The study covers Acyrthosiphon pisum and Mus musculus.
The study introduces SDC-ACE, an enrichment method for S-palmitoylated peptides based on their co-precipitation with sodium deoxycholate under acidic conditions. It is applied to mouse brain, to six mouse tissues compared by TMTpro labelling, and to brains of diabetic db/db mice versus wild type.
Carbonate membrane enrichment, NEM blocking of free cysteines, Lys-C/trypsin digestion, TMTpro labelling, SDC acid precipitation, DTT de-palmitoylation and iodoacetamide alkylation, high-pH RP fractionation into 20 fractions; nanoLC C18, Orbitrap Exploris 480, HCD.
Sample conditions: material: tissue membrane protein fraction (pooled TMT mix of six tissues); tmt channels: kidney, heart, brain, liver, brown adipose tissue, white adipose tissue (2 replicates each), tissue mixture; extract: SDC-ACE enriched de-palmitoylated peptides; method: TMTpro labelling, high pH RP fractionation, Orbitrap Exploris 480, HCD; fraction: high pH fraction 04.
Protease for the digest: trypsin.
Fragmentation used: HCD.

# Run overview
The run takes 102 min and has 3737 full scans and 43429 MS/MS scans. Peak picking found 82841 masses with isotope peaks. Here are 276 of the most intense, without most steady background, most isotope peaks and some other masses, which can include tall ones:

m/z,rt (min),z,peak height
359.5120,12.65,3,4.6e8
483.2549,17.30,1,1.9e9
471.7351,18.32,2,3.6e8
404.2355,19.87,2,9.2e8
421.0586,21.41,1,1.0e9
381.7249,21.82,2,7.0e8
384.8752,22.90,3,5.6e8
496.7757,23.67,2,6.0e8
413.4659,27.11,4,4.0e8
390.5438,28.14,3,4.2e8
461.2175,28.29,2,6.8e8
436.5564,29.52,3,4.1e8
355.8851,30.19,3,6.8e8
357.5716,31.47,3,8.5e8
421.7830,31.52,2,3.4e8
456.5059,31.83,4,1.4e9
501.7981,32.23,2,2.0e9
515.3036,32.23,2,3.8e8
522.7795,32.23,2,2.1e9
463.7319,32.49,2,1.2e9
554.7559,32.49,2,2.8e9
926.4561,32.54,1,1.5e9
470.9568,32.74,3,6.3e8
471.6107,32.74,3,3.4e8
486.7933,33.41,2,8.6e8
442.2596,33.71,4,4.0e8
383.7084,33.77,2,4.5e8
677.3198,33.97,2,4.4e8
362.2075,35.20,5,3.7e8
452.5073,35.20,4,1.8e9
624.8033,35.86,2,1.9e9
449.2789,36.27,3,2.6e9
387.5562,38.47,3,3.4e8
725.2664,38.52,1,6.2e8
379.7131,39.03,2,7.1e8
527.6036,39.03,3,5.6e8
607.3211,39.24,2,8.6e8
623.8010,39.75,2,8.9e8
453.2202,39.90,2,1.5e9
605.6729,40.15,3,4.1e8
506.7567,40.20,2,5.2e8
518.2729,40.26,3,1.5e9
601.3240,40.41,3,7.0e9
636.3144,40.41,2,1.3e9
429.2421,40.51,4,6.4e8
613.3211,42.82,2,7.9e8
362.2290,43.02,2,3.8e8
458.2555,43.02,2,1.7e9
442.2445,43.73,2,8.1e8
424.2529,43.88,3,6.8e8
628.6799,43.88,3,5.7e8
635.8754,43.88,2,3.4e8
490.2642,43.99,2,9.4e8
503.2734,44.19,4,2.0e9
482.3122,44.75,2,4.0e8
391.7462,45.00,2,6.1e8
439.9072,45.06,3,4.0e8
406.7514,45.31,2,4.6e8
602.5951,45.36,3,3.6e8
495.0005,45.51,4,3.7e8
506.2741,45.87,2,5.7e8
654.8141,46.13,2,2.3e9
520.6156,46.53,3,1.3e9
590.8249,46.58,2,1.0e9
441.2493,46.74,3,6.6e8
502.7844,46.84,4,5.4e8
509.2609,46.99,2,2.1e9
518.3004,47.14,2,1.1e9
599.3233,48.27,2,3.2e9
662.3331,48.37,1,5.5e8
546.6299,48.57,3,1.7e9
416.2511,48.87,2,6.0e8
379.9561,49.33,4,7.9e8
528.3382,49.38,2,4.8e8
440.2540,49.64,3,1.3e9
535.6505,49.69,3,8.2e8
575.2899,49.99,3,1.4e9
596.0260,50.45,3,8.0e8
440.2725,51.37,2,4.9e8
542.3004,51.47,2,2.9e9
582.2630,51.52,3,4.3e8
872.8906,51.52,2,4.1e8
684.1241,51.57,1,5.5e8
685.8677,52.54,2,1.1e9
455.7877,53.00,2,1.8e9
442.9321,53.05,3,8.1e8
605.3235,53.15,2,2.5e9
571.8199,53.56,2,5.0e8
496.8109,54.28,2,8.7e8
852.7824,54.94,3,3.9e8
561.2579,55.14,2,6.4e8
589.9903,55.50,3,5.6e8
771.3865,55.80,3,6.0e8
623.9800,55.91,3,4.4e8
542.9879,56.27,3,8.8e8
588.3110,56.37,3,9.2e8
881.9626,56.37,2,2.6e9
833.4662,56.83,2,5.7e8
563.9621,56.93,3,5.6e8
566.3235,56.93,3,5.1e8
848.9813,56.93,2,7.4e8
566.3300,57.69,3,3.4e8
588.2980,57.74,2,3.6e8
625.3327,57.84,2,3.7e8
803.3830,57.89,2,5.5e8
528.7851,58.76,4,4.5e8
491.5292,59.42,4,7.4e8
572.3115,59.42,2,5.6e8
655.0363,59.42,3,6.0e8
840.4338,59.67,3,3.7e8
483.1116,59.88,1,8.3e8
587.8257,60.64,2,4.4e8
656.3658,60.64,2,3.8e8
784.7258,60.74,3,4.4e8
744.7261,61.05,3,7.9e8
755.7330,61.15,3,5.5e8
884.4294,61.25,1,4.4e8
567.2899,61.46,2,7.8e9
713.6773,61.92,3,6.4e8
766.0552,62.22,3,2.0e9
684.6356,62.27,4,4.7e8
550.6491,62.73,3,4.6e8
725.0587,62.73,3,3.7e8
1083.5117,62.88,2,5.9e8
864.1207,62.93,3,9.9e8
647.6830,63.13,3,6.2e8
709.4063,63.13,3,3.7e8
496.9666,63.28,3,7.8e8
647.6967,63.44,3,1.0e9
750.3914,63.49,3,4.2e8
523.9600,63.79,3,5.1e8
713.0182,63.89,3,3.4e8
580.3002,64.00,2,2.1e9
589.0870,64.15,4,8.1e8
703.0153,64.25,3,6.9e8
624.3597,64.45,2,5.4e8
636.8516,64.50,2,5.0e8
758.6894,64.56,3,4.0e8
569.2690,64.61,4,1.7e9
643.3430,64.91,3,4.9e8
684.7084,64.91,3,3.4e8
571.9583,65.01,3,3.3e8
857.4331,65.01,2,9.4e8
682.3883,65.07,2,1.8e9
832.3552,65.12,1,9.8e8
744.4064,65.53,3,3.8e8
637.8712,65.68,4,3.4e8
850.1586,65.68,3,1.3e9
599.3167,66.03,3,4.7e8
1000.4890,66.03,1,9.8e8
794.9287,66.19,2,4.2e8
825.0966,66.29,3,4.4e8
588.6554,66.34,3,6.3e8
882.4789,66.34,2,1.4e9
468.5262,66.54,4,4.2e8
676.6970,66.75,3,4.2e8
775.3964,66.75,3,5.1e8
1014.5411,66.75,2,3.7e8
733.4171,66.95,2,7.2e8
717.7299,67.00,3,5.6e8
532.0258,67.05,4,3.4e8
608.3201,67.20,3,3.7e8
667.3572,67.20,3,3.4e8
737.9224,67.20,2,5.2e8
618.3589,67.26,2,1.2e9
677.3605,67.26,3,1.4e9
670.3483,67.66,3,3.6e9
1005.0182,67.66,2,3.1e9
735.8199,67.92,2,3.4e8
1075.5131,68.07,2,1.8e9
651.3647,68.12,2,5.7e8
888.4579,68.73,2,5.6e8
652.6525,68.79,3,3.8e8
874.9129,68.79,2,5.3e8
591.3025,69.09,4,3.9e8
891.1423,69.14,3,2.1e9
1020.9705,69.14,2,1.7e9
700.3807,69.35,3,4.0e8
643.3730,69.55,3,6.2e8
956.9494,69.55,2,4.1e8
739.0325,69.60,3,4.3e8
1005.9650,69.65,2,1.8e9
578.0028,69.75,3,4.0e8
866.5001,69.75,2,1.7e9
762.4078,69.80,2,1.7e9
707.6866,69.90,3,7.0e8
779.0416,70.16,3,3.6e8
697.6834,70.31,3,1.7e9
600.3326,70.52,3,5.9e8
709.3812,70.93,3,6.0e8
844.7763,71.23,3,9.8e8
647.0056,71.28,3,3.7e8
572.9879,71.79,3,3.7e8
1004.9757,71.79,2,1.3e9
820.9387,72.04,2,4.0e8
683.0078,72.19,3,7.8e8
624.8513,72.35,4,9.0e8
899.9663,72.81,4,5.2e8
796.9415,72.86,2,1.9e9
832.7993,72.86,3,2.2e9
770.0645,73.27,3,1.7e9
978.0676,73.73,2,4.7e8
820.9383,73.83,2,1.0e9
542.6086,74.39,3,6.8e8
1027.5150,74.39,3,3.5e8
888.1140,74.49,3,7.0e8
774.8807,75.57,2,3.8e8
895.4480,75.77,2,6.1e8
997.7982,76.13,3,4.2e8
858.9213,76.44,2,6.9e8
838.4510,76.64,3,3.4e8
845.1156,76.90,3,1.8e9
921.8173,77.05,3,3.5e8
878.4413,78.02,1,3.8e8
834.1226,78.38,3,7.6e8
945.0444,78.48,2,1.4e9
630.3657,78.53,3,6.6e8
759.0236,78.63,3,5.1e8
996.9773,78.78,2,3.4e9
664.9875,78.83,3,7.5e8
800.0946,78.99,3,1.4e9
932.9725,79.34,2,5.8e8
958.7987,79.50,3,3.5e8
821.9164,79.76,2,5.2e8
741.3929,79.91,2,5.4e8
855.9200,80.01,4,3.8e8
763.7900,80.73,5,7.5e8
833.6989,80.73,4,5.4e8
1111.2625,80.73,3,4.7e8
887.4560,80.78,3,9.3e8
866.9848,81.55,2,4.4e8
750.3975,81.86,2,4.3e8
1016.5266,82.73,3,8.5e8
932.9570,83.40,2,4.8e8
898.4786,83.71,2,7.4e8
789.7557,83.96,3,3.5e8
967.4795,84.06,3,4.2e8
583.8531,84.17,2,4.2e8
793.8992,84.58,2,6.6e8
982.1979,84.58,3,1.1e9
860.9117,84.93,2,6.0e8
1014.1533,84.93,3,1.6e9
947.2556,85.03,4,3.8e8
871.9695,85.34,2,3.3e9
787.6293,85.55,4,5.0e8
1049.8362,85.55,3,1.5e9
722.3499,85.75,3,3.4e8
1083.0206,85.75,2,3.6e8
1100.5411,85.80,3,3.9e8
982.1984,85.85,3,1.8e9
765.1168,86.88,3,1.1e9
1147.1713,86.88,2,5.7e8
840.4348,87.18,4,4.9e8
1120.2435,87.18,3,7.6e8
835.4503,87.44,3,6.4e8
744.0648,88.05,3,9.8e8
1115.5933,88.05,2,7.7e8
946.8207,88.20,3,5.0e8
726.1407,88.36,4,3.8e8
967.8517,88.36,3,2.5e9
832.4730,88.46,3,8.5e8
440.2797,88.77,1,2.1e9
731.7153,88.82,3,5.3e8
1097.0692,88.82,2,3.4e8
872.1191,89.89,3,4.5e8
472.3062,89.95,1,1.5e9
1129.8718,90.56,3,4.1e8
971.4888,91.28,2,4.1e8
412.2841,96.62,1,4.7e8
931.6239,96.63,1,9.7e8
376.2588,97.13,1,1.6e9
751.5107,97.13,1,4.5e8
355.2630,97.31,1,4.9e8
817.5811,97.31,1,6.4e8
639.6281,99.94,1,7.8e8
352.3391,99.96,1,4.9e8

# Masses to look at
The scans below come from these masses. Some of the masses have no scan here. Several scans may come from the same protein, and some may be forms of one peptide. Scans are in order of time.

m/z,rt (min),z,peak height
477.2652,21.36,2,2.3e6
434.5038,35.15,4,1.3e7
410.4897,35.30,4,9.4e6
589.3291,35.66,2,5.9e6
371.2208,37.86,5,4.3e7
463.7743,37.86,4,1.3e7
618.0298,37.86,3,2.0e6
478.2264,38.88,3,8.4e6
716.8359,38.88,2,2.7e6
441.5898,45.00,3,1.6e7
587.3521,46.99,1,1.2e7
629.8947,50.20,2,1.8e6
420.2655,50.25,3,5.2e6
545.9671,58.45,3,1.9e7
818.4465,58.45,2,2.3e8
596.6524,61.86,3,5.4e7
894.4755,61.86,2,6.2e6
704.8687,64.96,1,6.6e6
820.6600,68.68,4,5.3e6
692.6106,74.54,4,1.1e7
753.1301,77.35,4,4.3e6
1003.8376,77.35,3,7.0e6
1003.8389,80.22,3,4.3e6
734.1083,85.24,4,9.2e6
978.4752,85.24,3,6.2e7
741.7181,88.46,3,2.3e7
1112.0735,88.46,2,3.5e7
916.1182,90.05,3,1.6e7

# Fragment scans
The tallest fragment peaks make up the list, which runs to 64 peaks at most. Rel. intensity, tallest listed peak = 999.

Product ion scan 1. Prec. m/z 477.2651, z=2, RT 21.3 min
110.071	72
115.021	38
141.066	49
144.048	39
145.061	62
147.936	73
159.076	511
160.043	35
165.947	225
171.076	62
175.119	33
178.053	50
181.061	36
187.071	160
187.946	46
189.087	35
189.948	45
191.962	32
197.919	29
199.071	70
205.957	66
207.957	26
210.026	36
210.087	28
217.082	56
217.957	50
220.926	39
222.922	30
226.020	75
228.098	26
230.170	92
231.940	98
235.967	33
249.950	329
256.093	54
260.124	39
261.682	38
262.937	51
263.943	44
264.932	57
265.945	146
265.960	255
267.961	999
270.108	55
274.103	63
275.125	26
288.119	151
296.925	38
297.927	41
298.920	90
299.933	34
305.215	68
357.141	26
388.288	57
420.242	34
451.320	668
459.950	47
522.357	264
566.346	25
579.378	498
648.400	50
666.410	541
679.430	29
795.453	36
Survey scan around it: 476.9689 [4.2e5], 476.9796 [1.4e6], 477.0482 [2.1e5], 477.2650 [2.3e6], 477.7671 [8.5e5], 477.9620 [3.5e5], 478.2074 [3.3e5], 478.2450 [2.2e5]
Candidate peptides:
1. ADSTGAK(tmtpro) - probable
Explained peaks: 159.076 (a2) | 187.071 (b2) | 256.093 (b3-18) | 274.103 (b3) | 305.215 (whole tag) | 357.141 (b4-18) | 451.320 (y1) | 522.357 (y2) | 579.378 (y3)

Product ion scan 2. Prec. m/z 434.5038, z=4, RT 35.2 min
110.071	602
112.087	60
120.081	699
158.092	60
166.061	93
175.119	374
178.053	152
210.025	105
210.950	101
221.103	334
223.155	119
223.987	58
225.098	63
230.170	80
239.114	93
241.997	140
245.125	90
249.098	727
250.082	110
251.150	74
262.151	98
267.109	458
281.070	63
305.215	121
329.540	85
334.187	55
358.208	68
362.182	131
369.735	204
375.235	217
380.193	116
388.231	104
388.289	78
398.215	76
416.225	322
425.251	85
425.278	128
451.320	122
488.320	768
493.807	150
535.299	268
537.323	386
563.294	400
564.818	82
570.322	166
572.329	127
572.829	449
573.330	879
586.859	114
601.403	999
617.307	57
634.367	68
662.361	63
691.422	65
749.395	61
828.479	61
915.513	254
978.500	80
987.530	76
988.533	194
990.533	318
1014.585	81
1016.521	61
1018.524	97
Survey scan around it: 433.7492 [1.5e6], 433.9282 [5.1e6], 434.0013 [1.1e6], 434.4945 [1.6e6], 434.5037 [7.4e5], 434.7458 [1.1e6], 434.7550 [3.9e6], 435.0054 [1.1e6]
Candidate peptides:
1. RASTFVSHEK(tmtpro)LR - confident
Explained peaks: 110.071 (immonium H) | 112.087 (immonium R-17) | 120.081 (immonium F) | 158.092 (b3(2+)) | 175.119 (y1) | 305.215 (whole tag) | 329.540 (y5(3+)) | 388.231 (a4) | 398.215 (b4-18) | 416.225 (b4) | 425.278 (y4(2+)) | 493.807 (y5(2+)) | 535.299 (a5) | 537.323 (y6(2+)) | 563.294 (b5) | 586.859 (y7(2+)) | 634.367 (a6) | 662.361 (b6) | 749.395 (b7)

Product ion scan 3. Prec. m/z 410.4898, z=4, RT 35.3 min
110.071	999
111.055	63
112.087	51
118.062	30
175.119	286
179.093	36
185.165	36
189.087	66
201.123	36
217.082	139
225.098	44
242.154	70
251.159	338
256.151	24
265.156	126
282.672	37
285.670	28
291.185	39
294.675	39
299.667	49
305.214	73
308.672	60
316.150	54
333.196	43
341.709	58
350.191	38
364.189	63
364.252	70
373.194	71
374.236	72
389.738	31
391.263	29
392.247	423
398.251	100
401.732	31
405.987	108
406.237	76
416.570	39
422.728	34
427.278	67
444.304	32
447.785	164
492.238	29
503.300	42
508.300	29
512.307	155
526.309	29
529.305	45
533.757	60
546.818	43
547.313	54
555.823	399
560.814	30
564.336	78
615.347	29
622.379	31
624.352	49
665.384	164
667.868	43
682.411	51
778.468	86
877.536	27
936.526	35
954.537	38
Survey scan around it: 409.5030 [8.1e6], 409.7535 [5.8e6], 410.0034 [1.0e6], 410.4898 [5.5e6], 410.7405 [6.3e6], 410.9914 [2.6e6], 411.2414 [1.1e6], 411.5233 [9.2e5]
Candidate peptides:
1. (tmtpro)-SHSEVITHLRR - confident
Explained peaks: 110.071 (immonium H) | 112.087 (immonium R-17) | 175.119 (y1) | 189.087 (int(SE-28)) | 217.082 (int(SE)) | 225.098 (int(HS)) | 256.151 (b2-18(2+)) | 265.156 (b2(2+)) | 282.672 (y4-17(2+)) | 291.185 (y4(2+)) | 299.667 (b3-18(2+)) | 305.214 (whole tag) | 308.672 (b3(2+)) | 316.150 (int(SEV)) | 333.196 (y5-17(2+)) | 341.709 (y5(2+)) | 364.189 (b4-18(2+)) | 364.252 (a1) | 373.194 (b4(2+)) | 389.738 (y6-17(2+)) | 392.247 (b1) | 398.251 (y6(2+)) | 405.987 (p-18(4+)) | 406.237 (p-17(4+)) | 416.570 (y10(3+)) | 422.728 (b5(2+)) | 427.278 (y3-17) | 444.304 (y3) | 447.785 (y7(2+)) | 503.300 (y8-18(2+)) | 508.300 (int(THLR)) | 512.307 (y8(2+)) | 529.305 (b2) | 546.818 (y9-18(2+)) | 547.313 (y9-17(2+)) | 555.823 (y9(2+)) | 564.336 (y4-17) | 615.347 (y10-18(2+)) | 624.352 (y10(2+)) | 665.384 (y5-17) | 682.411 (y5) | 778.468 (y6-17) | 877.536 (y7-17)

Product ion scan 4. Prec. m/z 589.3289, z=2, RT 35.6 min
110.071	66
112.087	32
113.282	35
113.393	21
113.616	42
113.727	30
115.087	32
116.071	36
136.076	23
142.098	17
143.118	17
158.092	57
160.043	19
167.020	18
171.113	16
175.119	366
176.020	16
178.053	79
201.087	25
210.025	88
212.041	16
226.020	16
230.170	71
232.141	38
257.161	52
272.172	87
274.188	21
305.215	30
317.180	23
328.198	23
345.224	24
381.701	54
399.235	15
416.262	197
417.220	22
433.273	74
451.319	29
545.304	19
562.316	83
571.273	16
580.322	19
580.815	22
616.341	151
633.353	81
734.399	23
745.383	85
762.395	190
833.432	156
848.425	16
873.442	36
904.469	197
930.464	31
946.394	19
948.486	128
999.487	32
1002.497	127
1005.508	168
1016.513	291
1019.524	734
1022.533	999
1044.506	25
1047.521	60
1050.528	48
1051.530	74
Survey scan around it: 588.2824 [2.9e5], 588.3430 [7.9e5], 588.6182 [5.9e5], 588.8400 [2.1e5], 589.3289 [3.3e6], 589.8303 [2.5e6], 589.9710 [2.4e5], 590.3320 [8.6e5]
Candidate peptides:
1. (tmtpro)-QEAEAAVR - confident
Explained peaks: 112.087 (immonium R-17) | 158.092 (y1-17) | 175.119 (y1) | 257.161 (y2-17) | 274.188 (y2) | 305.215 (whole tag) | 328.198 (y3-17) | 345.224 (y3) | 399.235 (y4-17) | 416.262 (y4) | 433.273 (b1) | 545.304 (y5) | 562.316 (b2) | 580.322 (p-18(2+)) | 580.815 (p-17(2+)) | 616.341 (y6) | 633.353 (b3) | 734.399 (a4) | 745.383 (y7) | 762.395 (b4) | 833.432 (b5) | 904.469 (b6)

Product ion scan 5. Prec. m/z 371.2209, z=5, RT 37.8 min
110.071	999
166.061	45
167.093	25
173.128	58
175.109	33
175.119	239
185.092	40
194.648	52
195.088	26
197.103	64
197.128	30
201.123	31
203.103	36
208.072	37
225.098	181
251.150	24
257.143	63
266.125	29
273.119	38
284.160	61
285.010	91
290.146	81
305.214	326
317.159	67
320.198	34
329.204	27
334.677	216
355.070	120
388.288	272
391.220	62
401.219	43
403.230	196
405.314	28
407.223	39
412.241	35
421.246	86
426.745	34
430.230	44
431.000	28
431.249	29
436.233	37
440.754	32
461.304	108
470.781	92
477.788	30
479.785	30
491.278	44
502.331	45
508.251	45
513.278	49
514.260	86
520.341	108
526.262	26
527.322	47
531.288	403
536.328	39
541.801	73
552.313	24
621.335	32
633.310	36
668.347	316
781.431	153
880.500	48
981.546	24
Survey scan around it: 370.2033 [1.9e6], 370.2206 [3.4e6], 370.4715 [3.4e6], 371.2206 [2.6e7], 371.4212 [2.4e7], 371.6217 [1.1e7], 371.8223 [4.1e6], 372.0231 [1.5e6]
Candidate peptides:
1. LK(tmtpro)SHTTVIHQLDR - confident
Explained peaks: 110.071 (immonium H) | 173.128 (int(TV-28)) | 175.109 (int(TT-28)) | 175.119 (y1) | 185.092 (int(TT-18)) | 197.103 (int(SH-28)) | 201.123 (int(TV)) | 203.103 (int(TT)) | 225.098 (int(SH)) | 251.150 (int(IH)) | 257.143 (y4-18(2+)) | 266.125 (int(HQ)) | 273.119 (y2-17) | 290.146 (y2) | 305.214 (whole tag) | 334.677 (y5(2+)) | 391.220 (y6(2+)) | 403.230 (y3) | 407.223 (y10(3+)) | 436.233 (y11(3+)) | 440.754 (y7(2+)) | 477.788 (b6-18(2+)) | 491.278 (y8(2+)) | 502.331 (int(K(tmtpro)S-18)) | 513.278 (y4-18) | 514.260 (y4-17) | 520.341 (int(K(tmtpro)S)) | 527.322 (b7-18(2+)) | 531.288 (y4) | 536.328 (b7(2+)) | 541.801 (y9(2+)) | 668.347 (y5) | 781.431 (y6) | 880.500 (y7) | 981.546 (y8)

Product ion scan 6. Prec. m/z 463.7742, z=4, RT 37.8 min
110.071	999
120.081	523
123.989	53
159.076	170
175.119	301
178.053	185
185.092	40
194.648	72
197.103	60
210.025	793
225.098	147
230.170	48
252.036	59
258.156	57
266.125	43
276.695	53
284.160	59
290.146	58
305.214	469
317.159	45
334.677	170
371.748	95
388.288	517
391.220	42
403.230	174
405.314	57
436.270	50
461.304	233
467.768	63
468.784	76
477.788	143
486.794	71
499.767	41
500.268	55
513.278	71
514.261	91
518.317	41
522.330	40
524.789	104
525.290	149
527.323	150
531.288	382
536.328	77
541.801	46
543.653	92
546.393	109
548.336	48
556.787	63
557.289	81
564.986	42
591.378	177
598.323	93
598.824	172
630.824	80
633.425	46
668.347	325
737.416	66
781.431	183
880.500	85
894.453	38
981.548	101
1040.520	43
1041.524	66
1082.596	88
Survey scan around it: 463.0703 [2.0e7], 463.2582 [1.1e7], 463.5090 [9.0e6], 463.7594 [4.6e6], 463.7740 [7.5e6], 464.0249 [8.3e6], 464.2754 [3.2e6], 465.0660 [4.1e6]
The same neutral mass as scan 5, at another charge and at about the same time. The peaks in common include scan 5's y4, y5, y5(2+), y6, y6(2+), y7, y8 and y9(2+).
Candidate peptides:
1. LK(tmtpro)SHTTVIHQLDR - confident
Explained peaks: 110.071 (immonium H) | 175.119 (y1) | 197.103 (int(SH-28)) | 225.098 (int(SH)) | 266.125 (int(HQ)) | 290.146 (y2) | 305.214 (whole tag) | 334.677 (y5(2+)) | 391.220 (y6(2+)) | 403.230 (y3) | 436.270 (b5(2+)) | 477.788 (b6-18(2+)) | 486.794 (b6(2+)) | 513.278 (y4-18) | 514.261 (y4-17) | 527.323 (b7-18(2+)) | 531.288 (y4) | 536.328 (b7(2+)) | 541.801 (y9(2+)) | 546.393 (b2) | 633.425 (b3) | 668.347 (y5) | 781.431 (y6) | 880.500 (y7) | 981.548 (y8) | 1082.596 (y9)

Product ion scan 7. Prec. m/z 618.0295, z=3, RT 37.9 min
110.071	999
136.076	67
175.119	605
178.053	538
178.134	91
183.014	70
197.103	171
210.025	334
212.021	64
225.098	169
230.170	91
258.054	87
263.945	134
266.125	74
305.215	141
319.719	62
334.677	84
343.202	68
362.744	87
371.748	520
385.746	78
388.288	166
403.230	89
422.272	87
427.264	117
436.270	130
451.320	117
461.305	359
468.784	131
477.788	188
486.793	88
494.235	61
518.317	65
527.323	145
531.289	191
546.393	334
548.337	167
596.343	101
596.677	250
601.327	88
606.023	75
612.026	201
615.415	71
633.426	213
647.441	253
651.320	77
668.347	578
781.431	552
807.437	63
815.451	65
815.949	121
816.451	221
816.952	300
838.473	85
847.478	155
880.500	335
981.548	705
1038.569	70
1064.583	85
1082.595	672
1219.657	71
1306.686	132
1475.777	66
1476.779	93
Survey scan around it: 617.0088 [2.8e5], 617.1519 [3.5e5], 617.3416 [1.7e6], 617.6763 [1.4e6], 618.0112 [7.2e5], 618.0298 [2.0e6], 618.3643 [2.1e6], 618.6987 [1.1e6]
Same neutral mass as scan 6, in a different charge state and at about the same time. Shared peaks include scan 6's y3, y4, y5, y5(2+), y6, y7, y8 and y9.
Candidate peptides:
1. LK(tmtpro)SHTTVIHQLDR - confident
Explained peaks: 110.071 (immonium H) | 175.119 (y1) | 197.103 (int(SH-28)) | 225.098 (int(SH)) | 266.125 (int(HQ)) | 305.215 (whole tag) | 334.677 (y5(2+)) | 385.746 (b4(2+)) | 403.230 (y3) | 427.264 (b5-18(2+)) | 436.270 (b5(2+)) | 477.788 (b6-18(2+)) | 486.793 (b6(2+)) | 494.235 (int(HQLD)) | 527.323 (b7-18(2+)) | 531.289 (y4) | 546.393 (b2) | 601.327 (y10-18(2+)) | 612.026 (p-18(3+)) | 615.415 (b3-18) | 633.426 (b3) | 651.320 (y5-17) | 668.347 (y5) | 781.431 (y6) | 880.500 (y7) | 981.548 (y8) | 1064.583 (y9-18) | 1082.595 (y9) | 1219.657 (y10) | 1306.686 (y11)

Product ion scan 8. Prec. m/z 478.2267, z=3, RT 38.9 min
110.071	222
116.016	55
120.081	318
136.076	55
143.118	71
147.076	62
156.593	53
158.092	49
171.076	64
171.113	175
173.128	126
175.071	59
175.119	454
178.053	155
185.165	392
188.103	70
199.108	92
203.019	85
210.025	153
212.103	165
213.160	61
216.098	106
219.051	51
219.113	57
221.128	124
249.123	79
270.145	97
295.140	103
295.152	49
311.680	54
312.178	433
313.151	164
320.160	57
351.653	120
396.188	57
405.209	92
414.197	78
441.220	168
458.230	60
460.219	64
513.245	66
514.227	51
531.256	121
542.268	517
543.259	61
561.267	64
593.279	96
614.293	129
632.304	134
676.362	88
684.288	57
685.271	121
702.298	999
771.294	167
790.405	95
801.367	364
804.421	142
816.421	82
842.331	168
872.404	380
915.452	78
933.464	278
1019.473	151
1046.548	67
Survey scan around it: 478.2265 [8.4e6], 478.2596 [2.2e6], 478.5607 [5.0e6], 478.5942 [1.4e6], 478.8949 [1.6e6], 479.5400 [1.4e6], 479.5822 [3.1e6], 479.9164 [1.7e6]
Candidate peptides:
1. TPNTFAVC(cam)TEHR - confident
Explained peaks: 110.071 (immonium H) | 120.081 (immonium F) | 156.593 (y2(2+)) | 158.092 (y1-17) | 171.113 (a2) | 175.119 (y1) | 188.103 (int(NT-28)) | 199.108 (b2) | 212.103 (int(PN)) | 216.098 (int(NT)) | 219.113 (int(FA)) | 221.128 (int(TF-28)) | 249.123 (int(TF)) | 295.140 (b3-18) | 295.152 (y2-17) | 312.178 (y2) | 313.151 (b3) | 320.160 (int(TFA)) | 351.653 (y5(2+)) | 396.188 (b4-18) | 414.197 (b4) | 441.220 (y3) | 460.219 (int(PNTF)) | 531.256 (int(PNTFA)) | 542.268 (y4) | 543.259 (b5-18) | 561.267 (b5) | 614.293 (b6-18) | 632.304 (b6) | 684.288 (y5-18) | 685.271 (y5-17) | 702.298 (y5) | 801.367 (y6) | 872.404 (y7) | 1019.473 (y8)

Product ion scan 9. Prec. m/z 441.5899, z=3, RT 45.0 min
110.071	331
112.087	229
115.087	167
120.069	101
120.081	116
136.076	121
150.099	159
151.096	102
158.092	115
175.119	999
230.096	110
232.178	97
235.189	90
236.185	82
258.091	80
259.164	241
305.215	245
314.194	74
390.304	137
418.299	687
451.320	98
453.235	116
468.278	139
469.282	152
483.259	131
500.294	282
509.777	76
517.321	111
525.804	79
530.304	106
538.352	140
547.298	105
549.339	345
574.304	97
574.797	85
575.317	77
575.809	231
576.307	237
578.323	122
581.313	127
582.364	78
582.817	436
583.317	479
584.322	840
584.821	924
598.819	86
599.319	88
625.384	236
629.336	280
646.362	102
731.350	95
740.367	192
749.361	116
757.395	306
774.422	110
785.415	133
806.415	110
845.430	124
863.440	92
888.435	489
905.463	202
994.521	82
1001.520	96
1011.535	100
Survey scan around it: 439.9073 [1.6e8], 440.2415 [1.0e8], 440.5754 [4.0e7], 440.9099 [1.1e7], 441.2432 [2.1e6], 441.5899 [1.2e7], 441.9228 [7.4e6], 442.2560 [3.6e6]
Candidate peptides:
1. (tmtpro)-LMQESVRR - confident
Explained peaks: 112.087 (immonium R-17) | 158.092 (y1-17) | 175.119 (y1) | 259.164 (y4(2+)) | 305.215 (whole tag) | 314.194 (y2-17) | 390.304 (a1) | 418.299 (b1) | 453.235 (y7(2+)) | 500.294 (y4-17) | 517.321 (y4) | 549.339 (b2) | 629.336 (y5-17) | 646.362 (y5) | 757.395 (y6-17) | 774.422 (y6) | 888.435 (y7-17) | 905.463 (y7)

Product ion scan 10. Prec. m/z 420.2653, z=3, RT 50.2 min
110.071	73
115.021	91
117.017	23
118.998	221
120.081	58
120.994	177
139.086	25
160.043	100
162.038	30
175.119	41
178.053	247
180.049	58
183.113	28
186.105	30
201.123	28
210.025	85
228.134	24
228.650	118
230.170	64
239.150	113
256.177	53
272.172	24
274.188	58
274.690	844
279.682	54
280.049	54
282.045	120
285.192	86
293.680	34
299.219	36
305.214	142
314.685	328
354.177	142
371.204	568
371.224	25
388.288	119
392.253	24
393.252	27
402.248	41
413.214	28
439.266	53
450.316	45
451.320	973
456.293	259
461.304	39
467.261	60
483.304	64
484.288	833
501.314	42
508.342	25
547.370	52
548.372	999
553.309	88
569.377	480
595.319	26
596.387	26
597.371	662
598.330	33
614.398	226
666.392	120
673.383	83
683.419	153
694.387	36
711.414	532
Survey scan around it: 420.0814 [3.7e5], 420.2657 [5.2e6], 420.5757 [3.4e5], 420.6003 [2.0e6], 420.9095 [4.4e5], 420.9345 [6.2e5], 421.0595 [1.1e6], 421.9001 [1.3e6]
Candidate peptides:
1. VRDLLNPK(tmtpro) - confident
Explained peaks: 120.081 (b2-17(2+)) | 186.105 (b3(2+)) | 228.134 (int(LN)) | 239.150 (b2-17) | 256.177 (b2) | 274.690 (y2(2+)) | 305.214 (whole tag) | 354.177 (b3-17) | 371.204 (b3) | 451.320 (y1) | 456.293 (a4) | 467.261 (b4-17) | 484.288 (b4) | 548.372 (y2) | 569.377 (a5) | 597.371 (b5) | 683.419 (a6) | 694.387 (b6-17) | 711.414 (b6)

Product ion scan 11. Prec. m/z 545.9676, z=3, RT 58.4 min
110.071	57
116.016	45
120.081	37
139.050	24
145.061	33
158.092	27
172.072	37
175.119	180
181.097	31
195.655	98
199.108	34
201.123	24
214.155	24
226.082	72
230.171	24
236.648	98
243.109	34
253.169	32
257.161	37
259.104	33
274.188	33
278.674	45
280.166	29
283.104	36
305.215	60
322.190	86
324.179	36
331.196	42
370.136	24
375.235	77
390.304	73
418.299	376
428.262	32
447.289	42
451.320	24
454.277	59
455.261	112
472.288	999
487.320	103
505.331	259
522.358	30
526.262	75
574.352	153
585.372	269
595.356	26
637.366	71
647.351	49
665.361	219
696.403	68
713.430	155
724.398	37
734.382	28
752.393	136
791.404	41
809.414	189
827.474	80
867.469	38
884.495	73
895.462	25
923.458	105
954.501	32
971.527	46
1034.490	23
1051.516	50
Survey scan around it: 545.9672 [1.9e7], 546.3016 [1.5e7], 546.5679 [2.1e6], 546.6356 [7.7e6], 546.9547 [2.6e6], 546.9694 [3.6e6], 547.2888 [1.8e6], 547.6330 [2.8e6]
Candidate peptides:
1. (tmtpro)-ISC(cam)SGNQLPTVR - confident
Explained peaks: 145.061 (int(SG)) | 158.092 (y1-17) | 172.072 (int(GN)) | 175.119 (y1) | 181.097 (int(PT-18)) | 199.108 (int(PT)) | 201.123 (int(TV)) | 236.648 (y4(2+)) | 243.109 (int(NQ)) | 257.161 (y2-17) | 259.104 (int(SGN)) | 274.188 (y2) | 305.215 (whole tag) | 375.235 (y3) | 390.304 (a1) | 418.299 (b1) | 454.277 (y4-18) | 455.261 (y4-17) | 472.288 (y4) | 487.320 (b2-18) | 505.331 (b2) | 585.372 (y5) | 637.366 (a3) | 647.351 (b3-18) | 665.361 (b3) | 696.403 (y6-17) | 713.430 (y6) | 724.398 (a4) | 734.382 (b4-18) | 752.393 (b4) | 791.404 (b5-18) | 809.414 (b5) | 827.474 (y7) | 867.469 (y8-17) | 884.495 (y8) | 895.462 (a6) | 923.458 (b6) | 954.501 (y9-17) | 971.527 (y9) | 1034.490 (b7-17) | 1051.516 (b7)

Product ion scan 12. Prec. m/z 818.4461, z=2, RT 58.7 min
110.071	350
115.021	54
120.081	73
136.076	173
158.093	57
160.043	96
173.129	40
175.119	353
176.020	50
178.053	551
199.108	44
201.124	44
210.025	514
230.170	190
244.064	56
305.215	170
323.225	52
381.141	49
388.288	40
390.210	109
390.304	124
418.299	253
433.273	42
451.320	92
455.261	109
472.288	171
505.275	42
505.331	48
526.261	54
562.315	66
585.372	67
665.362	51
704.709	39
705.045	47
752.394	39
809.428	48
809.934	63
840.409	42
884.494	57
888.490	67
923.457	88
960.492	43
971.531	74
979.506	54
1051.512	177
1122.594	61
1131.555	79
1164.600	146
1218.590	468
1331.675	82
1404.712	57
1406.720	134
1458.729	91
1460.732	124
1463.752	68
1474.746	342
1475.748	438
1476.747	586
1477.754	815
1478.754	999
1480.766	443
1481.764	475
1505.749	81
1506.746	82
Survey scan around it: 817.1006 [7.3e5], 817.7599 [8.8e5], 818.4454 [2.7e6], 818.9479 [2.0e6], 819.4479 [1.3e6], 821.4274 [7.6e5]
The same neutral mass as scan 11, in a different charge state and at about the same time. The peaks in common include scan 11's b4, b6, b7, y1, y4, y5, y8 and y9.
Candidate peptides:
1. (tmtpro)-ISC(cam)SGNQLPTVR - confident
Explained peaks: 158.093 (y1-17) | 175.119 (y1) | 305.215 (whole tag) | 390.304 (a1) | 418.299 (b1) | 455.261 (y4-17) | 472.288 (y4) | 505.331 (b2) | 585.372 (y5) | 665.362 (b3) | 752.394 (b4) | 809.934 (p-17(2+)) | 884.494 (y8) | 923.457 (b6) | 971.531 (y9) | 1051.512 (b7) | 1131.555 (y10) | 1164.600 (b8) | 1218.590 (y11)

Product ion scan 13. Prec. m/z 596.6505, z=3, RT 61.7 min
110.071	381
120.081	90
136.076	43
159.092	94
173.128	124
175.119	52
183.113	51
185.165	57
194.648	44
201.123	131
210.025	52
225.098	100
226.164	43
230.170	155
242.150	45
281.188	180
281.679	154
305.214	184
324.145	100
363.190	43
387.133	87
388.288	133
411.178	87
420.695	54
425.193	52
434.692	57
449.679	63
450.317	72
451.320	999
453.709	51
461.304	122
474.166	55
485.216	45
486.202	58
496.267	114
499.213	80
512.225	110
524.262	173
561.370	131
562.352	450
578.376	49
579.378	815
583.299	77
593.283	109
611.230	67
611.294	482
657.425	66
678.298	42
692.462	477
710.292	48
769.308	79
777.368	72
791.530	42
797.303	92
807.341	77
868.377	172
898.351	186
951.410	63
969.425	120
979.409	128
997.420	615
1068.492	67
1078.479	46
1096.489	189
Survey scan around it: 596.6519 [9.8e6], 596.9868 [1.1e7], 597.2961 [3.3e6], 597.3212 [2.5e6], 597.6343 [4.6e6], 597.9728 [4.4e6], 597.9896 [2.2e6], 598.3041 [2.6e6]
Candidate peptides:
1. VTWHSPC(cam)EVLQK(tmtpro) - confident
Explained peaks: 110.071 (immonium H) | 159.092 (immonium W) | 173.128 (a2) | 183.113 (b2-18) | 201.123 (b2) | 225.098 (int(HS)) | 226.164 (y1(2+)) | 242.150 (int(LQ)) | 281.679 (y2-17(2+)) | 305.214 (whole tag) | 324.145 (int(WH)) | 387.133 (int(PC(cam)E)) | 411.178 (int(WHS)) | 425.193 (int(TWH)) | 434.692 (b7(2+)) | 451.320 (y1) | 474.166 (int(SPC(cam)E)) | 486.202 (int(PC(cam)EV)) | 496.267 (a4) | 499.213 (b8(2+)) | 512.225 (int(TWHS)) | 524.262 (b4) | 561.370 (y2-18) | 562.352 (y2-17) | 579.378 (y2) | 583.299 (a5) | 593.283 (b5-18) | 611.294 (b5) | 692.462 (y3) | 791.530 (y4) | 868.377 (b7) | 969.425 (a8) | 979.409 (b8-18) | 997.420 (b8) | 1068.492 (a9) | 1078.479 (b9-18) | 1096.489 (b9)

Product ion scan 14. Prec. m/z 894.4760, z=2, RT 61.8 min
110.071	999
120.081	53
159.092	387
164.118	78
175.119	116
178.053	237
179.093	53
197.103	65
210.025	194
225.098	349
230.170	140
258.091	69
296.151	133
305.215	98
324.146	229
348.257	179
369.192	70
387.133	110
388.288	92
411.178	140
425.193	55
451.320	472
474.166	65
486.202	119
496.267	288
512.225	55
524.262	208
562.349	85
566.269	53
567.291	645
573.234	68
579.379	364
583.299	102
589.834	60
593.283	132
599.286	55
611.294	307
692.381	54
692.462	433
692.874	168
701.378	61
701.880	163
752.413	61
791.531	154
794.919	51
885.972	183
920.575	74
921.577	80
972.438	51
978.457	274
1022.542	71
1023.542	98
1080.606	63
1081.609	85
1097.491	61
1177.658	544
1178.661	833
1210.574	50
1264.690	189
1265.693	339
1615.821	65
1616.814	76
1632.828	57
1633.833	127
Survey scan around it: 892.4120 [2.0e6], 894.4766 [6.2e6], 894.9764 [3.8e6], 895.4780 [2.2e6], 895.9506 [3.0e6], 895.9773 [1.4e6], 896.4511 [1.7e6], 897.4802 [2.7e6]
Same neutral mass as scan 13, in a different charge state and at about the same time. Shared peaks include that scan's b4, b5, y1, y2, y3 and y4.
Candidate peptides:
1. VTWHSPC(cam)EVLQK(tmtpro) - confident
Explained peaks: 110.071 (immonium H) | 159.092 (immonium W) | 197.103 (int(HS-28)) | 225.098 (int(HS)) | 258.091 (int(PC(cam))) | 296.151 (int(WH-28)) | 305.215 (whole tag) | 324.146 (int(WH)) | 369.192 (b3-18) | 387.133 (int(PC(cam)E)) | 411.178 (int(WHS)) | 425.193 (int(TWH)) | 451.320 (y1) | 474.166 (int(SPC(cam)E)) | 486.202 (int(PC(cam)EV)) | 496.267 (a4) | 512.225 (int(TWHS)) | 524.262 (b4) | 562.349 (y2-17) | 579.379 (y2) | 583.299 (a5) | 593.283 (b5-18) | 599.286 (int(PC(cam)EVL)) | 611.294 (b5) | 692.462 (y3) | 701.378 (y9(2+)) | 791.531 (y4) | 920.575 (y5) | 921.577 (y5+i) | 1080.606 (y6) | 1081.609 (y6+i) | 1177.658 (y7) | 1264.690 (y8)

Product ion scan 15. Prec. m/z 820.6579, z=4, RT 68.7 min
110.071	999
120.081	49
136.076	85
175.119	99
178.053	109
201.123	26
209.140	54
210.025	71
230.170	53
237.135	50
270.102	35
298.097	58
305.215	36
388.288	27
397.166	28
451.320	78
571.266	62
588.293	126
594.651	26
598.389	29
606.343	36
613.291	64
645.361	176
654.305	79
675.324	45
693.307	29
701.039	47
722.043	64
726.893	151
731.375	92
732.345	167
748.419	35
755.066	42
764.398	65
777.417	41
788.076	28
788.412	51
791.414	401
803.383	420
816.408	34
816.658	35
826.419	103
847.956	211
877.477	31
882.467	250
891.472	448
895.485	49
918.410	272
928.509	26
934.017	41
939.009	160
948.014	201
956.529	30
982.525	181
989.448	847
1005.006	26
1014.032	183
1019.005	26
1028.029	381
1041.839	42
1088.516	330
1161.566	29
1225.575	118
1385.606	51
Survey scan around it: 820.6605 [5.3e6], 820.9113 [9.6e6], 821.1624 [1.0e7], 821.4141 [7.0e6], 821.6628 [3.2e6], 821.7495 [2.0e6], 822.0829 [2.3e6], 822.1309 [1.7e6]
Candidate peptides:
1. (tmtpro)-ATEGNRVTGVYELSLC(cam)HVADAGSPGMQR - confident
Explained peaks: 110.071 (immonium H) | 136.076 (immonium Y) | 175.119 (y1) | 201.123 (int(VT)) | 209.140 (int(HV-28)) | 237.135 (int(HV)) | 270.102 (int(C(cam)H-28)) | 298.097 (int(C(cam)H)) | 305.215 (whole tag) | 397.166 (int(C(cam)HV)) | 571.266 (y5-17) | 588.293 (y5) | 606.343 (b3) | 613.291 (y12(2+)) | 645.361 (b10(2+)) | 675.324 (y6) | 693.307 (y13(2+)) | 726.893 (b11(2+)) | 731.375 (b17(3+)) | 732.345 (y7) | 764.398 (b18(3+)) | 788.076 (b19(3+)) | 788.412 (b19(3+)+i) | 791.414 (b12(2+)) | 803.383 (y8) | 816.408 (p-17(4+)) | 816.658 (p-17(4+)+i) | 826.419 (b20(3+)) | 847.956 (b13(2+)) | 882.467 (b14-18(2+)) | 891.472 (b14(2+)) | 918.410 (y9) | 939.009 (b15-18(2+)) | 948.014 (b15(2+)) | 989.448 (y10) | 1028.029 (b16(2+)) | 1088.516 (y11) | 1225.575 (y12) | 1385.606 (y13)

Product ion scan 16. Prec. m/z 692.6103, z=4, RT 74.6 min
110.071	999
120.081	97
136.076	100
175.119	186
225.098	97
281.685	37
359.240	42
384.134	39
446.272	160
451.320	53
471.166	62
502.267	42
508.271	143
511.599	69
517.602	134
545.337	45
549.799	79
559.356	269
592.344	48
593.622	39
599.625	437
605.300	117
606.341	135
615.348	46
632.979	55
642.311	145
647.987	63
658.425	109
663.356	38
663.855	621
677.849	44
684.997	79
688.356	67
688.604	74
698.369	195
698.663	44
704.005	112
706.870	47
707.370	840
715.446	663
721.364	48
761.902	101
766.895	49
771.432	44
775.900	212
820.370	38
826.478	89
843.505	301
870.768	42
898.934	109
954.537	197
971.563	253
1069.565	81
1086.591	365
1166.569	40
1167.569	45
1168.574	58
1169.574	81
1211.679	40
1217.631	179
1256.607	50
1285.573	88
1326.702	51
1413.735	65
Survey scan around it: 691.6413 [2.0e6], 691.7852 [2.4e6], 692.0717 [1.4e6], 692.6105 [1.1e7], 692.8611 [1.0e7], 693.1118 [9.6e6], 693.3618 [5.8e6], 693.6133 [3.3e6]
Candidate peptides:
1. (tmtpro)-TRPEFYLN(deam)SHMDQQGVISAIR - confident
Explained peaks: 110.071 (immonium H) | 120.081 (immonium F) | 136.076 (immonium Y) | 175.119 (y1) | 225.098 (int(SH)) | 281.685 (b2(2+)) | 359.240 (y3) | 384.134 (int(HMD)) | 446.272 (y4) | 471.166 (int(N(deam)SHM)) | 517.602 (b10(3+)) | 545.337 (b2-17) | 549.799 (b6(2+)) | 559.356 (y5) | 599.625 (b12(3+)) | 606.341 (b7(2+)) | 642.311 (b13(3+)) | 658.425 (y6) | 663.855 (b8(2+)) | 677.849 (y12(2+)) | 684.997 (b14(3+)) | 688.356 (p-17(4+)) | 688.604 (p-17(4+)+i) | 698.369 (b9-18(2+)) | 704.005 (b15(3+)) | 707.370 (b9(2+)) | 715.446 (y7) | 721.364 (y13(2+)) | 766.895 (b10-18(2+)) | 771.432 (b4-17) | 775.900 (b10(2+)) | 826.478 (y8-17) | 843.505 (y8) | 898.934 (b12(2+)) | 954.537 (y9-17) | 971.563 (y9) | 1069.565 (y10-17) | 1086.591 (y10) | 1211.679 (b7) | 1217.631 (y11) | 1326.702 (b8) | 1413.735 (b9)

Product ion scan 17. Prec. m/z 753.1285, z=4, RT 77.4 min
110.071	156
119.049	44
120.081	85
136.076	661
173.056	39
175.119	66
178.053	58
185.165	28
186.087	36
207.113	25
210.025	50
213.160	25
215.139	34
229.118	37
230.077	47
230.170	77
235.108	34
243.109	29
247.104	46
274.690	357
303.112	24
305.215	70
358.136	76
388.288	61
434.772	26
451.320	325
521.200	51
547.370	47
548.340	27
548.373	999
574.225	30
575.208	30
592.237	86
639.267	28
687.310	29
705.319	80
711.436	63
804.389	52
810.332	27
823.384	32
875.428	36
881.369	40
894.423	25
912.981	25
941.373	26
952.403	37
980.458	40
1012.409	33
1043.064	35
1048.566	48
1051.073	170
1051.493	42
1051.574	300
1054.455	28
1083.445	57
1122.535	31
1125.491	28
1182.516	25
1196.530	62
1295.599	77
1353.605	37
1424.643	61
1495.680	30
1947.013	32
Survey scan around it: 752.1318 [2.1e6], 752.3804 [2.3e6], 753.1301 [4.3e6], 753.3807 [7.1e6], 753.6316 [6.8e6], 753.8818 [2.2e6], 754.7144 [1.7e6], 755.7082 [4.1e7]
Candidate peptides:
1. DGGQYALVAAC(cam)AAGGQGHAMIVEAYPK(tmtpro) - probable
Explained peaks: 110.071 (immonium H) | 136.076 (immonium Y) | 173.056 (b2) | 185.165 (int(LV-28)) | 186.087 (int(GQ)) | 207.113 (int(YA-28)) | 213.160 (int(LV)) | 229.118 (int(VE)) | 230.077 (b3) | 235.108 (int(YA)) | 243.109 (int(GGQ)) | 274.690 (y2(2+)) | 303.112 (int(AAC(cam))) | 305.215 (whole tag) | 358.136 (b4) | 451.320 (y1) | 521.200 (b5) | 548.373 (y2) | 574.225 (b6-18) | 575.208 (b6-17) | 592.237 (b6) | 687.310 (b7-18) | 705.319 (b7) | 711.436 (y3) | 804.389 (b8) | 875.428 (b9)

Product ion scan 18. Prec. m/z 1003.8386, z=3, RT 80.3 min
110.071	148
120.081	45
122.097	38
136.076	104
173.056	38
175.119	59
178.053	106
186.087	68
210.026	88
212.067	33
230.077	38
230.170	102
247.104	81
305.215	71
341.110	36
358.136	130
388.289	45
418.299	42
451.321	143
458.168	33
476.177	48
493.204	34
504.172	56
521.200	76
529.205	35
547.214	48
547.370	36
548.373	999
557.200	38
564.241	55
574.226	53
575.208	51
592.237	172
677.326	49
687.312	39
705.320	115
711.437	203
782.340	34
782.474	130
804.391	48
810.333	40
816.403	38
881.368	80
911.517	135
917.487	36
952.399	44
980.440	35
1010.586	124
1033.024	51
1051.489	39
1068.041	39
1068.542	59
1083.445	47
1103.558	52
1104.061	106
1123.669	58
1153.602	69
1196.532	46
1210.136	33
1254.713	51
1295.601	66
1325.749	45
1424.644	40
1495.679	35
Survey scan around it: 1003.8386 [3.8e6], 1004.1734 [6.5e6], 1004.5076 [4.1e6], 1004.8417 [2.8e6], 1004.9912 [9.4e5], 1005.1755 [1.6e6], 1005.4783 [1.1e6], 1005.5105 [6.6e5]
The same neutral mass as scan 17, in a different charge state, but 3 min later. Recurring here: that scan's b4, b5, b6, b7, b8, y1, y2 and y3.
Candidate peptides:
1. DGGQYALVAAC(cam)AAGGQGHAMIVEAYPK(tmtpro) - confident
Explained peaks: 110.071 (immonium H) | 136.076 (immonium Y) | 173.056 (b2) | 186.087 (int(GQ)) | 212.067 (b3-18) | 230.077 (b3) | 305.215 (whole tag) | 341.110 (b4-17) | 358.136 (b4) | 451.321 (y1) | 493.204 (a5) | 504.172 (b5-17) | 521.200 (b5) | 548.373 (y2) | 564.241 (a6) | 574.226 (b6-18) | 575.208 (b6-17) | 592.237 (b6) | 677.326 (a7) | 687.312 (b7-18) | 705.320 (b7) | 711.437 (y3) | 782.474 (y4) | 804.391 (b8) | 911.517 (y5) | 1010.586 (y6) | 1068.041 (y18(2+)) | 1068.542 (y18(2+)+i) | 1103.558 (y19(2+)) | 1104.061 (y19(2+)+i) | 1123.669 (y7) | 1254.713 (y8) | 1325.749 (y9)

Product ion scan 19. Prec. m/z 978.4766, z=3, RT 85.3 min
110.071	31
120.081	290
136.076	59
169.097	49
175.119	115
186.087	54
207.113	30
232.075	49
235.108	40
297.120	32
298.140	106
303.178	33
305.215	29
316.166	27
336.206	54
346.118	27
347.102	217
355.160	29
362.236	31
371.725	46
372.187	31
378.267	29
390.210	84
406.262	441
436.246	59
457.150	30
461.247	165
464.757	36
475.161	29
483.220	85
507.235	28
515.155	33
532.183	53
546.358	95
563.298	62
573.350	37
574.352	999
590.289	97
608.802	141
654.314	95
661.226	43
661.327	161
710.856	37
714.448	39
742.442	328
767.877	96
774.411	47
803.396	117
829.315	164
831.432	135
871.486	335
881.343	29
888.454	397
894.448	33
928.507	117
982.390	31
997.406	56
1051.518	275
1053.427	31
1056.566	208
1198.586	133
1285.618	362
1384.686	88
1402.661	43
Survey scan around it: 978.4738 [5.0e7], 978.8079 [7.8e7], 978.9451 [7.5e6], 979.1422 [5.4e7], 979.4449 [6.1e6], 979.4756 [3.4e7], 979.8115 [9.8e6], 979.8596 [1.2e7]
Candidate peptides:
1. (tmtpro)-TPAPAEGQC(cam)ADFVSFYGGLAEASQR - confident
Explained peaks: 120.081 (immonium F) | 136.076 (immonium Y) | 169.097 (int(PA)) | 175.119 (y1) | 186.087 (int(GQ)) | 207.113 (int(SF-28)) | 232.075 (int(C(cam)A)) | 235.108 (int(SF)) | 298.140 (int(PAE)) | 303.178 (y2) | 305.215 (whole tag) | 346.118 (int(GQC(cam))) | 347.102 (int(C(cam)AD)) | 355.160 (int(PAEG)) | 378.267 (a1) | 390.210 (y3) | 406.262 (b1) | 461.247 (y4) | 475.161 (int(EGQC(cam))) | 483.220 (int(PAEGQ)) | 546.358 (a3) | 574.352 (b3) | 590.289 (y5) | 661.327 (y6) | 714.448 (a5) | 742.442 (b5) | 774.411 (y7) | 831.432 (y8) | 871.486 (b6) | 888.454 (y9) | 928.507 (b7) | 1051.518 (y10) | 1056.566 (b8) | 1198.586 (y11) | 1285.618 (y12) | 1384.686 (y13) | 1402.661 (b11)

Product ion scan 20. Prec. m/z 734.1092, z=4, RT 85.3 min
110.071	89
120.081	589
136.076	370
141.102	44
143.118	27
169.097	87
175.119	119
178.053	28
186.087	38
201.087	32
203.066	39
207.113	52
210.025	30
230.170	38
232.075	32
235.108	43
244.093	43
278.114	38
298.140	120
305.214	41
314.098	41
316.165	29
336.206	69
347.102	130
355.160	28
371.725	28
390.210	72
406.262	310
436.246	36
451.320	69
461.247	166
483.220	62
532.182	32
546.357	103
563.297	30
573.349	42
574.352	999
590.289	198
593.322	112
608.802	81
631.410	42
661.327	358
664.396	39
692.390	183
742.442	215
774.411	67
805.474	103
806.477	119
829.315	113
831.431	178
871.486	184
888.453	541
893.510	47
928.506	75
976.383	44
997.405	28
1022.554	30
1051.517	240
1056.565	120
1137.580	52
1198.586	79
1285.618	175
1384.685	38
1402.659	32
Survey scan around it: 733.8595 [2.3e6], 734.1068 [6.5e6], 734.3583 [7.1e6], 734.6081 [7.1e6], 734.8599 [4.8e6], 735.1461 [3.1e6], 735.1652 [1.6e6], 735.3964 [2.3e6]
Same neutral mass as scan 19, at another charge and at about the same time. Shared peaks include that scan's y6, y7, y8, y9, y10, y11, y12 and y13.
Candidate peptides:
1. (tmtpro)-TPAPAEGQC(cam)ADFVSFYGGLAEASQR - confident
Explained peaks: 120.081 (immonium F) | 136.076 (immonium Y) | 141.102 (int(PA-28)) | 169.097 (int(PA)) | 175.119 (y1) | 186.087 (int(GQ)) | 201.087 (int(AE)) | 207.113 (int(SF-28)) | 232.075 (int(C(cam)A)) | 235.108 (int(SF)) | 278.114 (int(YGG)) | 298.140 (int(PAE)) | 305.214 (whole tag) | 347.102 (int(C(cam)AD)) | 355.160 (int(PAEG)) | 390.210 (y3) | 406.262 (b1) | 461.247 (y4) | 483.220 (int(PAEGQ)) | 546.357 (a3) | 574.352 (b3) | 590.289 (y5) | 661.327 (y6) | 742.442 (b5) | 774.411 (y7) | 831.431 (y8) | 871.486 (b6) | 888.453 (y9) | 928.506 (b7) | 1051.517 (y10) | 1056.565 (b8) | 1198.586 (y11) | 1285.618 (y12) | 1384.685 (y13) | 1402.659 (b11)

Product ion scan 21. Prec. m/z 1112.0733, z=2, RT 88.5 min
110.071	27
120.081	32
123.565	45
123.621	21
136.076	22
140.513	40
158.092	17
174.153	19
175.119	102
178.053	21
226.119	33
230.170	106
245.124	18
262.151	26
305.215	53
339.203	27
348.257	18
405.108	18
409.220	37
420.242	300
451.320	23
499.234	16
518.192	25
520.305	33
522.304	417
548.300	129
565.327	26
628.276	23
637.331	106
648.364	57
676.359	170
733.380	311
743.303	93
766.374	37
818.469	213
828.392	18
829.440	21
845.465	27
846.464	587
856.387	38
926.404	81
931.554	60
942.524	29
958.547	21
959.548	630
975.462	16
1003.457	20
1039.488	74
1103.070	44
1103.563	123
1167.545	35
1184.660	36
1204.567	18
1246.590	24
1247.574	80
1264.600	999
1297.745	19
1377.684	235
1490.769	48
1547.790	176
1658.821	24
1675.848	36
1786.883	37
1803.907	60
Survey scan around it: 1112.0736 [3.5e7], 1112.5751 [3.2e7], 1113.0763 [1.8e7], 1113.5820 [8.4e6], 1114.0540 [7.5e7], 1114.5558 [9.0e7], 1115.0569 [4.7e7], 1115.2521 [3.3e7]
Candidate peptides:
1. (tmtpro)-DQQGIIPQLC(cam)EDLFSR - confident
Explained peaks: 120.081 (immonium F) | 158.092 (y1-17) | 175.119 (y1) | 226.119 (int(PQ)) | 245.124 (y2-17) | 262.151 (y2) | 305.215 (whole tag) | 339.203 (int(IPQ)) | 405.108 (int(C(cam)ED)) | 409.220 (y3) | 420.242 (b1) | 499.234 (int(PQLC(cam))) | 518.192 (int(LC(cam)ED)) | 520.305 (a2) | 522.304 (y4) | 548.300 (b2) | 628.276 (int(PQLC(cam)E)) | 637.331 (y5) | 648.364 (a3) | 676.359 (b3) | 733.380 (b4) | 743.303 (int(PQLC(cam)ED)) | 766.374 (y6) | 818.469 (a5) | 829.440 (b5-17) | 846.464 (b5) | 926.404 (y7) | 931.554 (a6) | 942.524 (b6-17) | 959.548 (b6) | 1039.488 (y8) | 1103.070 (p-18(2+)) | 1103.563 (p-17(2+)) | 1167.545 (y9) | 1184.660 (b8) | 1246.590 (y10-18) | 1247.574 (y10-17) | 1264.600 (y10) | 1297.745 (b9) | 1377.684 (y11) | 1490.769 (y12) | 1547.790 (y13) | 1658.821 (y14-17) | 1675.848 (y14) | 1786.883 (y15-17) | 1803.907 (y15)

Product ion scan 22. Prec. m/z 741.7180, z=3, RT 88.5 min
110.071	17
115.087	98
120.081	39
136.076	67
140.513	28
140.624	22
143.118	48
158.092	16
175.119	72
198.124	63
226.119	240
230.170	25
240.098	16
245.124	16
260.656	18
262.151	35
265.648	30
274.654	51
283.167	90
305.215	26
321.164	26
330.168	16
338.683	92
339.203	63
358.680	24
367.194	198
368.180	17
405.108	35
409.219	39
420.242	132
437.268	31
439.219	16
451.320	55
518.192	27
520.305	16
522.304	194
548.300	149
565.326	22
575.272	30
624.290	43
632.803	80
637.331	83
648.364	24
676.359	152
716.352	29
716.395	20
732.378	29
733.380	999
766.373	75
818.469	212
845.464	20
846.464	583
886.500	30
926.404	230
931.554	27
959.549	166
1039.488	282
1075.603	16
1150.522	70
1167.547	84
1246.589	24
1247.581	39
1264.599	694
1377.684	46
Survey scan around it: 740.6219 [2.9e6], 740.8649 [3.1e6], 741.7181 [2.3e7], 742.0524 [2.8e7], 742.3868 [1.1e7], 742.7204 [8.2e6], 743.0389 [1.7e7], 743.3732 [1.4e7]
Same neutral mass as scan 21, in a different charge state and at about the same time. Recurring here: scan 21's y4, y5, y6, y7, y8, y9, y10 and y11.
Candidate peptides:
1. (tmtpro)-DQQGIIPQLC(cam)EDLFSR - confident
Explained peaks: 120.081 (immonium F) | 158.092 (y1-17) | 175.119 (y1) | 198.124 (int(PQ-28)) | 226.119 (int(PQ)) | 245.124 (y2-17) | 262.151 (y2) | 305.215 (whole tag) | 339.203 (int(IPQ)) | 405.108 (int(C(cam)ED)) | 409.219 (y3) | 420.242 (b1) | 518.192 (int(LC(cam)ED)) | 520.305 (a2) | 522.304 (y4) | 548.300 (b2) | 575.272 (y9-18(2+)) | 624.290 (y10-17(2+)) | 632.803 (y10(2+)) | 637.331 (y5) | 648.364 (a3) | 676.359 (b3) | 716.352 (b4-17) | 733.380 (b4) | 766.373 (y6) | 818.469 (a5) | 846.464 (b5) | 926.404 (y7) | 931.554 (a6) | 959.549 (b6) | 1039.488 (y8) | 1150.522 (y9-17) | 1167.547 (y9) | 1246.589 (y10-18) | 1247.581 (y10-17) | 1264.599 (y10) | 1377.684 (y11)

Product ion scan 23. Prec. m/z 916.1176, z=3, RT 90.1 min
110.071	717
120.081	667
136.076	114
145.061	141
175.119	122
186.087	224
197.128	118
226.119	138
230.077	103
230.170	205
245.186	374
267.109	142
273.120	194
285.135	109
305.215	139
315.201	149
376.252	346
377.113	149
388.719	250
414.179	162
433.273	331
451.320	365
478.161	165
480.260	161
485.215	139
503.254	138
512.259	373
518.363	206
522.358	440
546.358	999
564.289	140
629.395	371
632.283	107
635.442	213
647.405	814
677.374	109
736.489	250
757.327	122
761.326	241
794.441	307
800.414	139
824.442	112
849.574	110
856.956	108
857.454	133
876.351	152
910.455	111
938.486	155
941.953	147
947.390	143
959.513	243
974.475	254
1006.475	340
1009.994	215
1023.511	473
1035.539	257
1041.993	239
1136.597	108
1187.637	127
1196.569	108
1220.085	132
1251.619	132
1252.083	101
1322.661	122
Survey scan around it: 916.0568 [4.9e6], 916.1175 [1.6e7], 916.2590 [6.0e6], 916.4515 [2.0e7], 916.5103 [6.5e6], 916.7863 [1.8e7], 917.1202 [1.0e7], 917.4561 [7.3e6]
Candidate peptides:
1. (tmtpro)-AGLTM(ox)NDIDAFEFHEAFSGQIL - confident
Explained peaks: 110.071 (immonium H) | 120.081 (immonium F) | 145.061 (int(SG)) | 186.087 (int(GQ)) | 230.077 (int(ND)) | 245.186 (y2) | 267.109 (int(HE)) | 273.120 (int(SGQ)) | 285.135 (int(FH)) | 305.215 (whole tag) | 376.252 (b1) | 377.113 (int(M(ox)ND)) | 414.179 (int(EFH)) | 433.273 (b2) | 478.161 (int(TM(ox)ND)) | 485.215 (int(FHEA)) | 518.363 (a3) | 546.358 (b3) | 629.395 (b4-18) | 647.405 (b4) | 794.441 (b5) | 941.953 (b14(2+)) | 959.513 (b7-64) | 1006.475 (b15(2+)) | 1023.511 (b7) | 1041.993 (b16(2+)) | 1136.597 (b8) | 1251.619 (b9) | 1322.661 (b10)

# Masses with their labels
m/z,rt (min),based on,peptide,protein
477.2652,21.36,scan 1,ADSTGAK(tmtpro),Kif1a (or a close relative)
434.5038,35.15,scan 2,RASTFVSHEK(tmtpro)LR,Letmd1
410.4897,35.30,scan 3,(tmtpro)-SHSEVITHLRR,Letmd1
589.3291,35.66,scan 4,(tmtpro)-QEAEAAVR,Dnajc11
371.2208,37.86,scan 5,LK(tmtpro)SHTTVIHQLDR,Letmd1
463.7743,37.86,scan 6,LK(tmtpro)SHTTVIHQLDR,Letmd1
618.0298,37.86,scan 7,LK(tmtpro)SHTTVIHQLDR,Letmd1
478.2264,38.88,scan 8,TPNTFAVC(cam)TEHR,Kif1a
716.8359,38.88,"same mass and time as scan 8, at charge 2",TPNTFAVC(cam)TEHR,Kif1a
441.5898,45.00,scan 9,(tmtpro)-LMQESVRR,Dnajc11
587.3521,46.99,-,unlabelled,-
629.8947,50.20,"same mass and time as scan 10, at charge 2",VRDLLNPK(tmtpro),Kif1a (or a close relative)
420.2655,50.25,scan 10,VRDLLNPK(tmtpro),Kif1a (or a close relative)
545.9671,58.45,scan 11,(tmtpro)-ISC(cam)SGNQLPTVR,Col6a3
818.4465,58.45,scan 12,(tmtpro)-ISC(cam)SGNQLPTVR,Col6a3
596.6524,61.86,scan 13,VTWHSPC(cam)EVLQK(tmtpro),Mlycd
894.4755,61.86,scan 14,VTWHSPC(cam)EVLQK(tmtpro),Mlycd
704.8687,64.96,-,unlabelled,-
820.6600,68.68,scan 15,(tmtpro)-ATEGNRVTGVYELSLC(cam)HVADAGSPGMQR,Kif1a
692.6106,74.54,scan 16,(tmtpro)-TRPEFYLN(deam)SHMDQQGVISAIR,Col6a3
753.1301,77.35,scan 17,DGGQYALVAAC(cam)AAGGQGHAMIVEAYPK(tmtpro),Hadhb
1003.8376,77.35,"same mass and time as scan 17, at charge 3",DGGQYALVAAC(cam)AAGGQGHAMIVEAYPK(tmtpro),Hadhb
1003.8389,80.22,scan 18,DGGQYALVAAC(cam)AAGGQGHAMIVEAYPK(tmtpro),Hadhb
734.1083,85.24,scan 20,(tmtpro)-TPAPAEGQC(cam)ADFVSFYGGLAEASQR,Mlycd
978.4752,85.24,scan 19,(tmtpro)-TPAPAEGQC(cam)ADFVSFYGGLAEASQR,Mlycd
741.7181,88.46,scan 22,(tmtpro)-DQQGIIPQLC(cam)EDLFSR,Kif1a
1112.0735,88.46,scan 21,(tmtpro)-DQQGIIPQLC(cam)EDLFSR,Kif1a
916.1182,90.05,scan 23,(tmtpro)-AGLTM(ox)NDIDAFEFHEAFSGQIL,Hadhb

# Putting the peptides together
- Scans 1, 8, 10, 15, 21 and 22: 5 peptides of Kinesin-like protein KIF1A (Kif1a, P33173). These scans cover residues 114-129, 154-161, 255-261, 1320-1347 and 1643-1654 of its 1695 residues. 2 of the peptides could also come from a close relative.
- Scans 2, 3, 5, 6 and 7: 3 peptides of LETM1 domain-containing protein 1 (Letmd1, Q924L1). These scans cover residues 190-211 and 276-288 of its 360 residues.
- Scans 4 and 9: 2 peptides of DnaJ homolog subfamily C member 11 (Dnajc11, Q5U458). These scans cover residues 436-451 of its 559 residues.
- Scans 11, 12 and 16: 2 peptides of Collagen alpha-3(VI) chain (Col6a3, E9PWQ3). These scans cover residues 1073-1093 and 1872-1883 of its 3284 residues.
- Scans 13, 14, 19 and 20: 2 peptides of Malonyl-CoA decarboxylase, mitochondrial (Mlycd, Q99J39). These scans cover residues 59-83 and 199-210 of its 492 residues.
- Scans 17, 18 and 23: 2 peptides of Trifunctional enzyme subunit beta, mitochondrial (Hadhb, Q99JY0). These scans cover residues 367-388 and 449-475 of its 475 residues.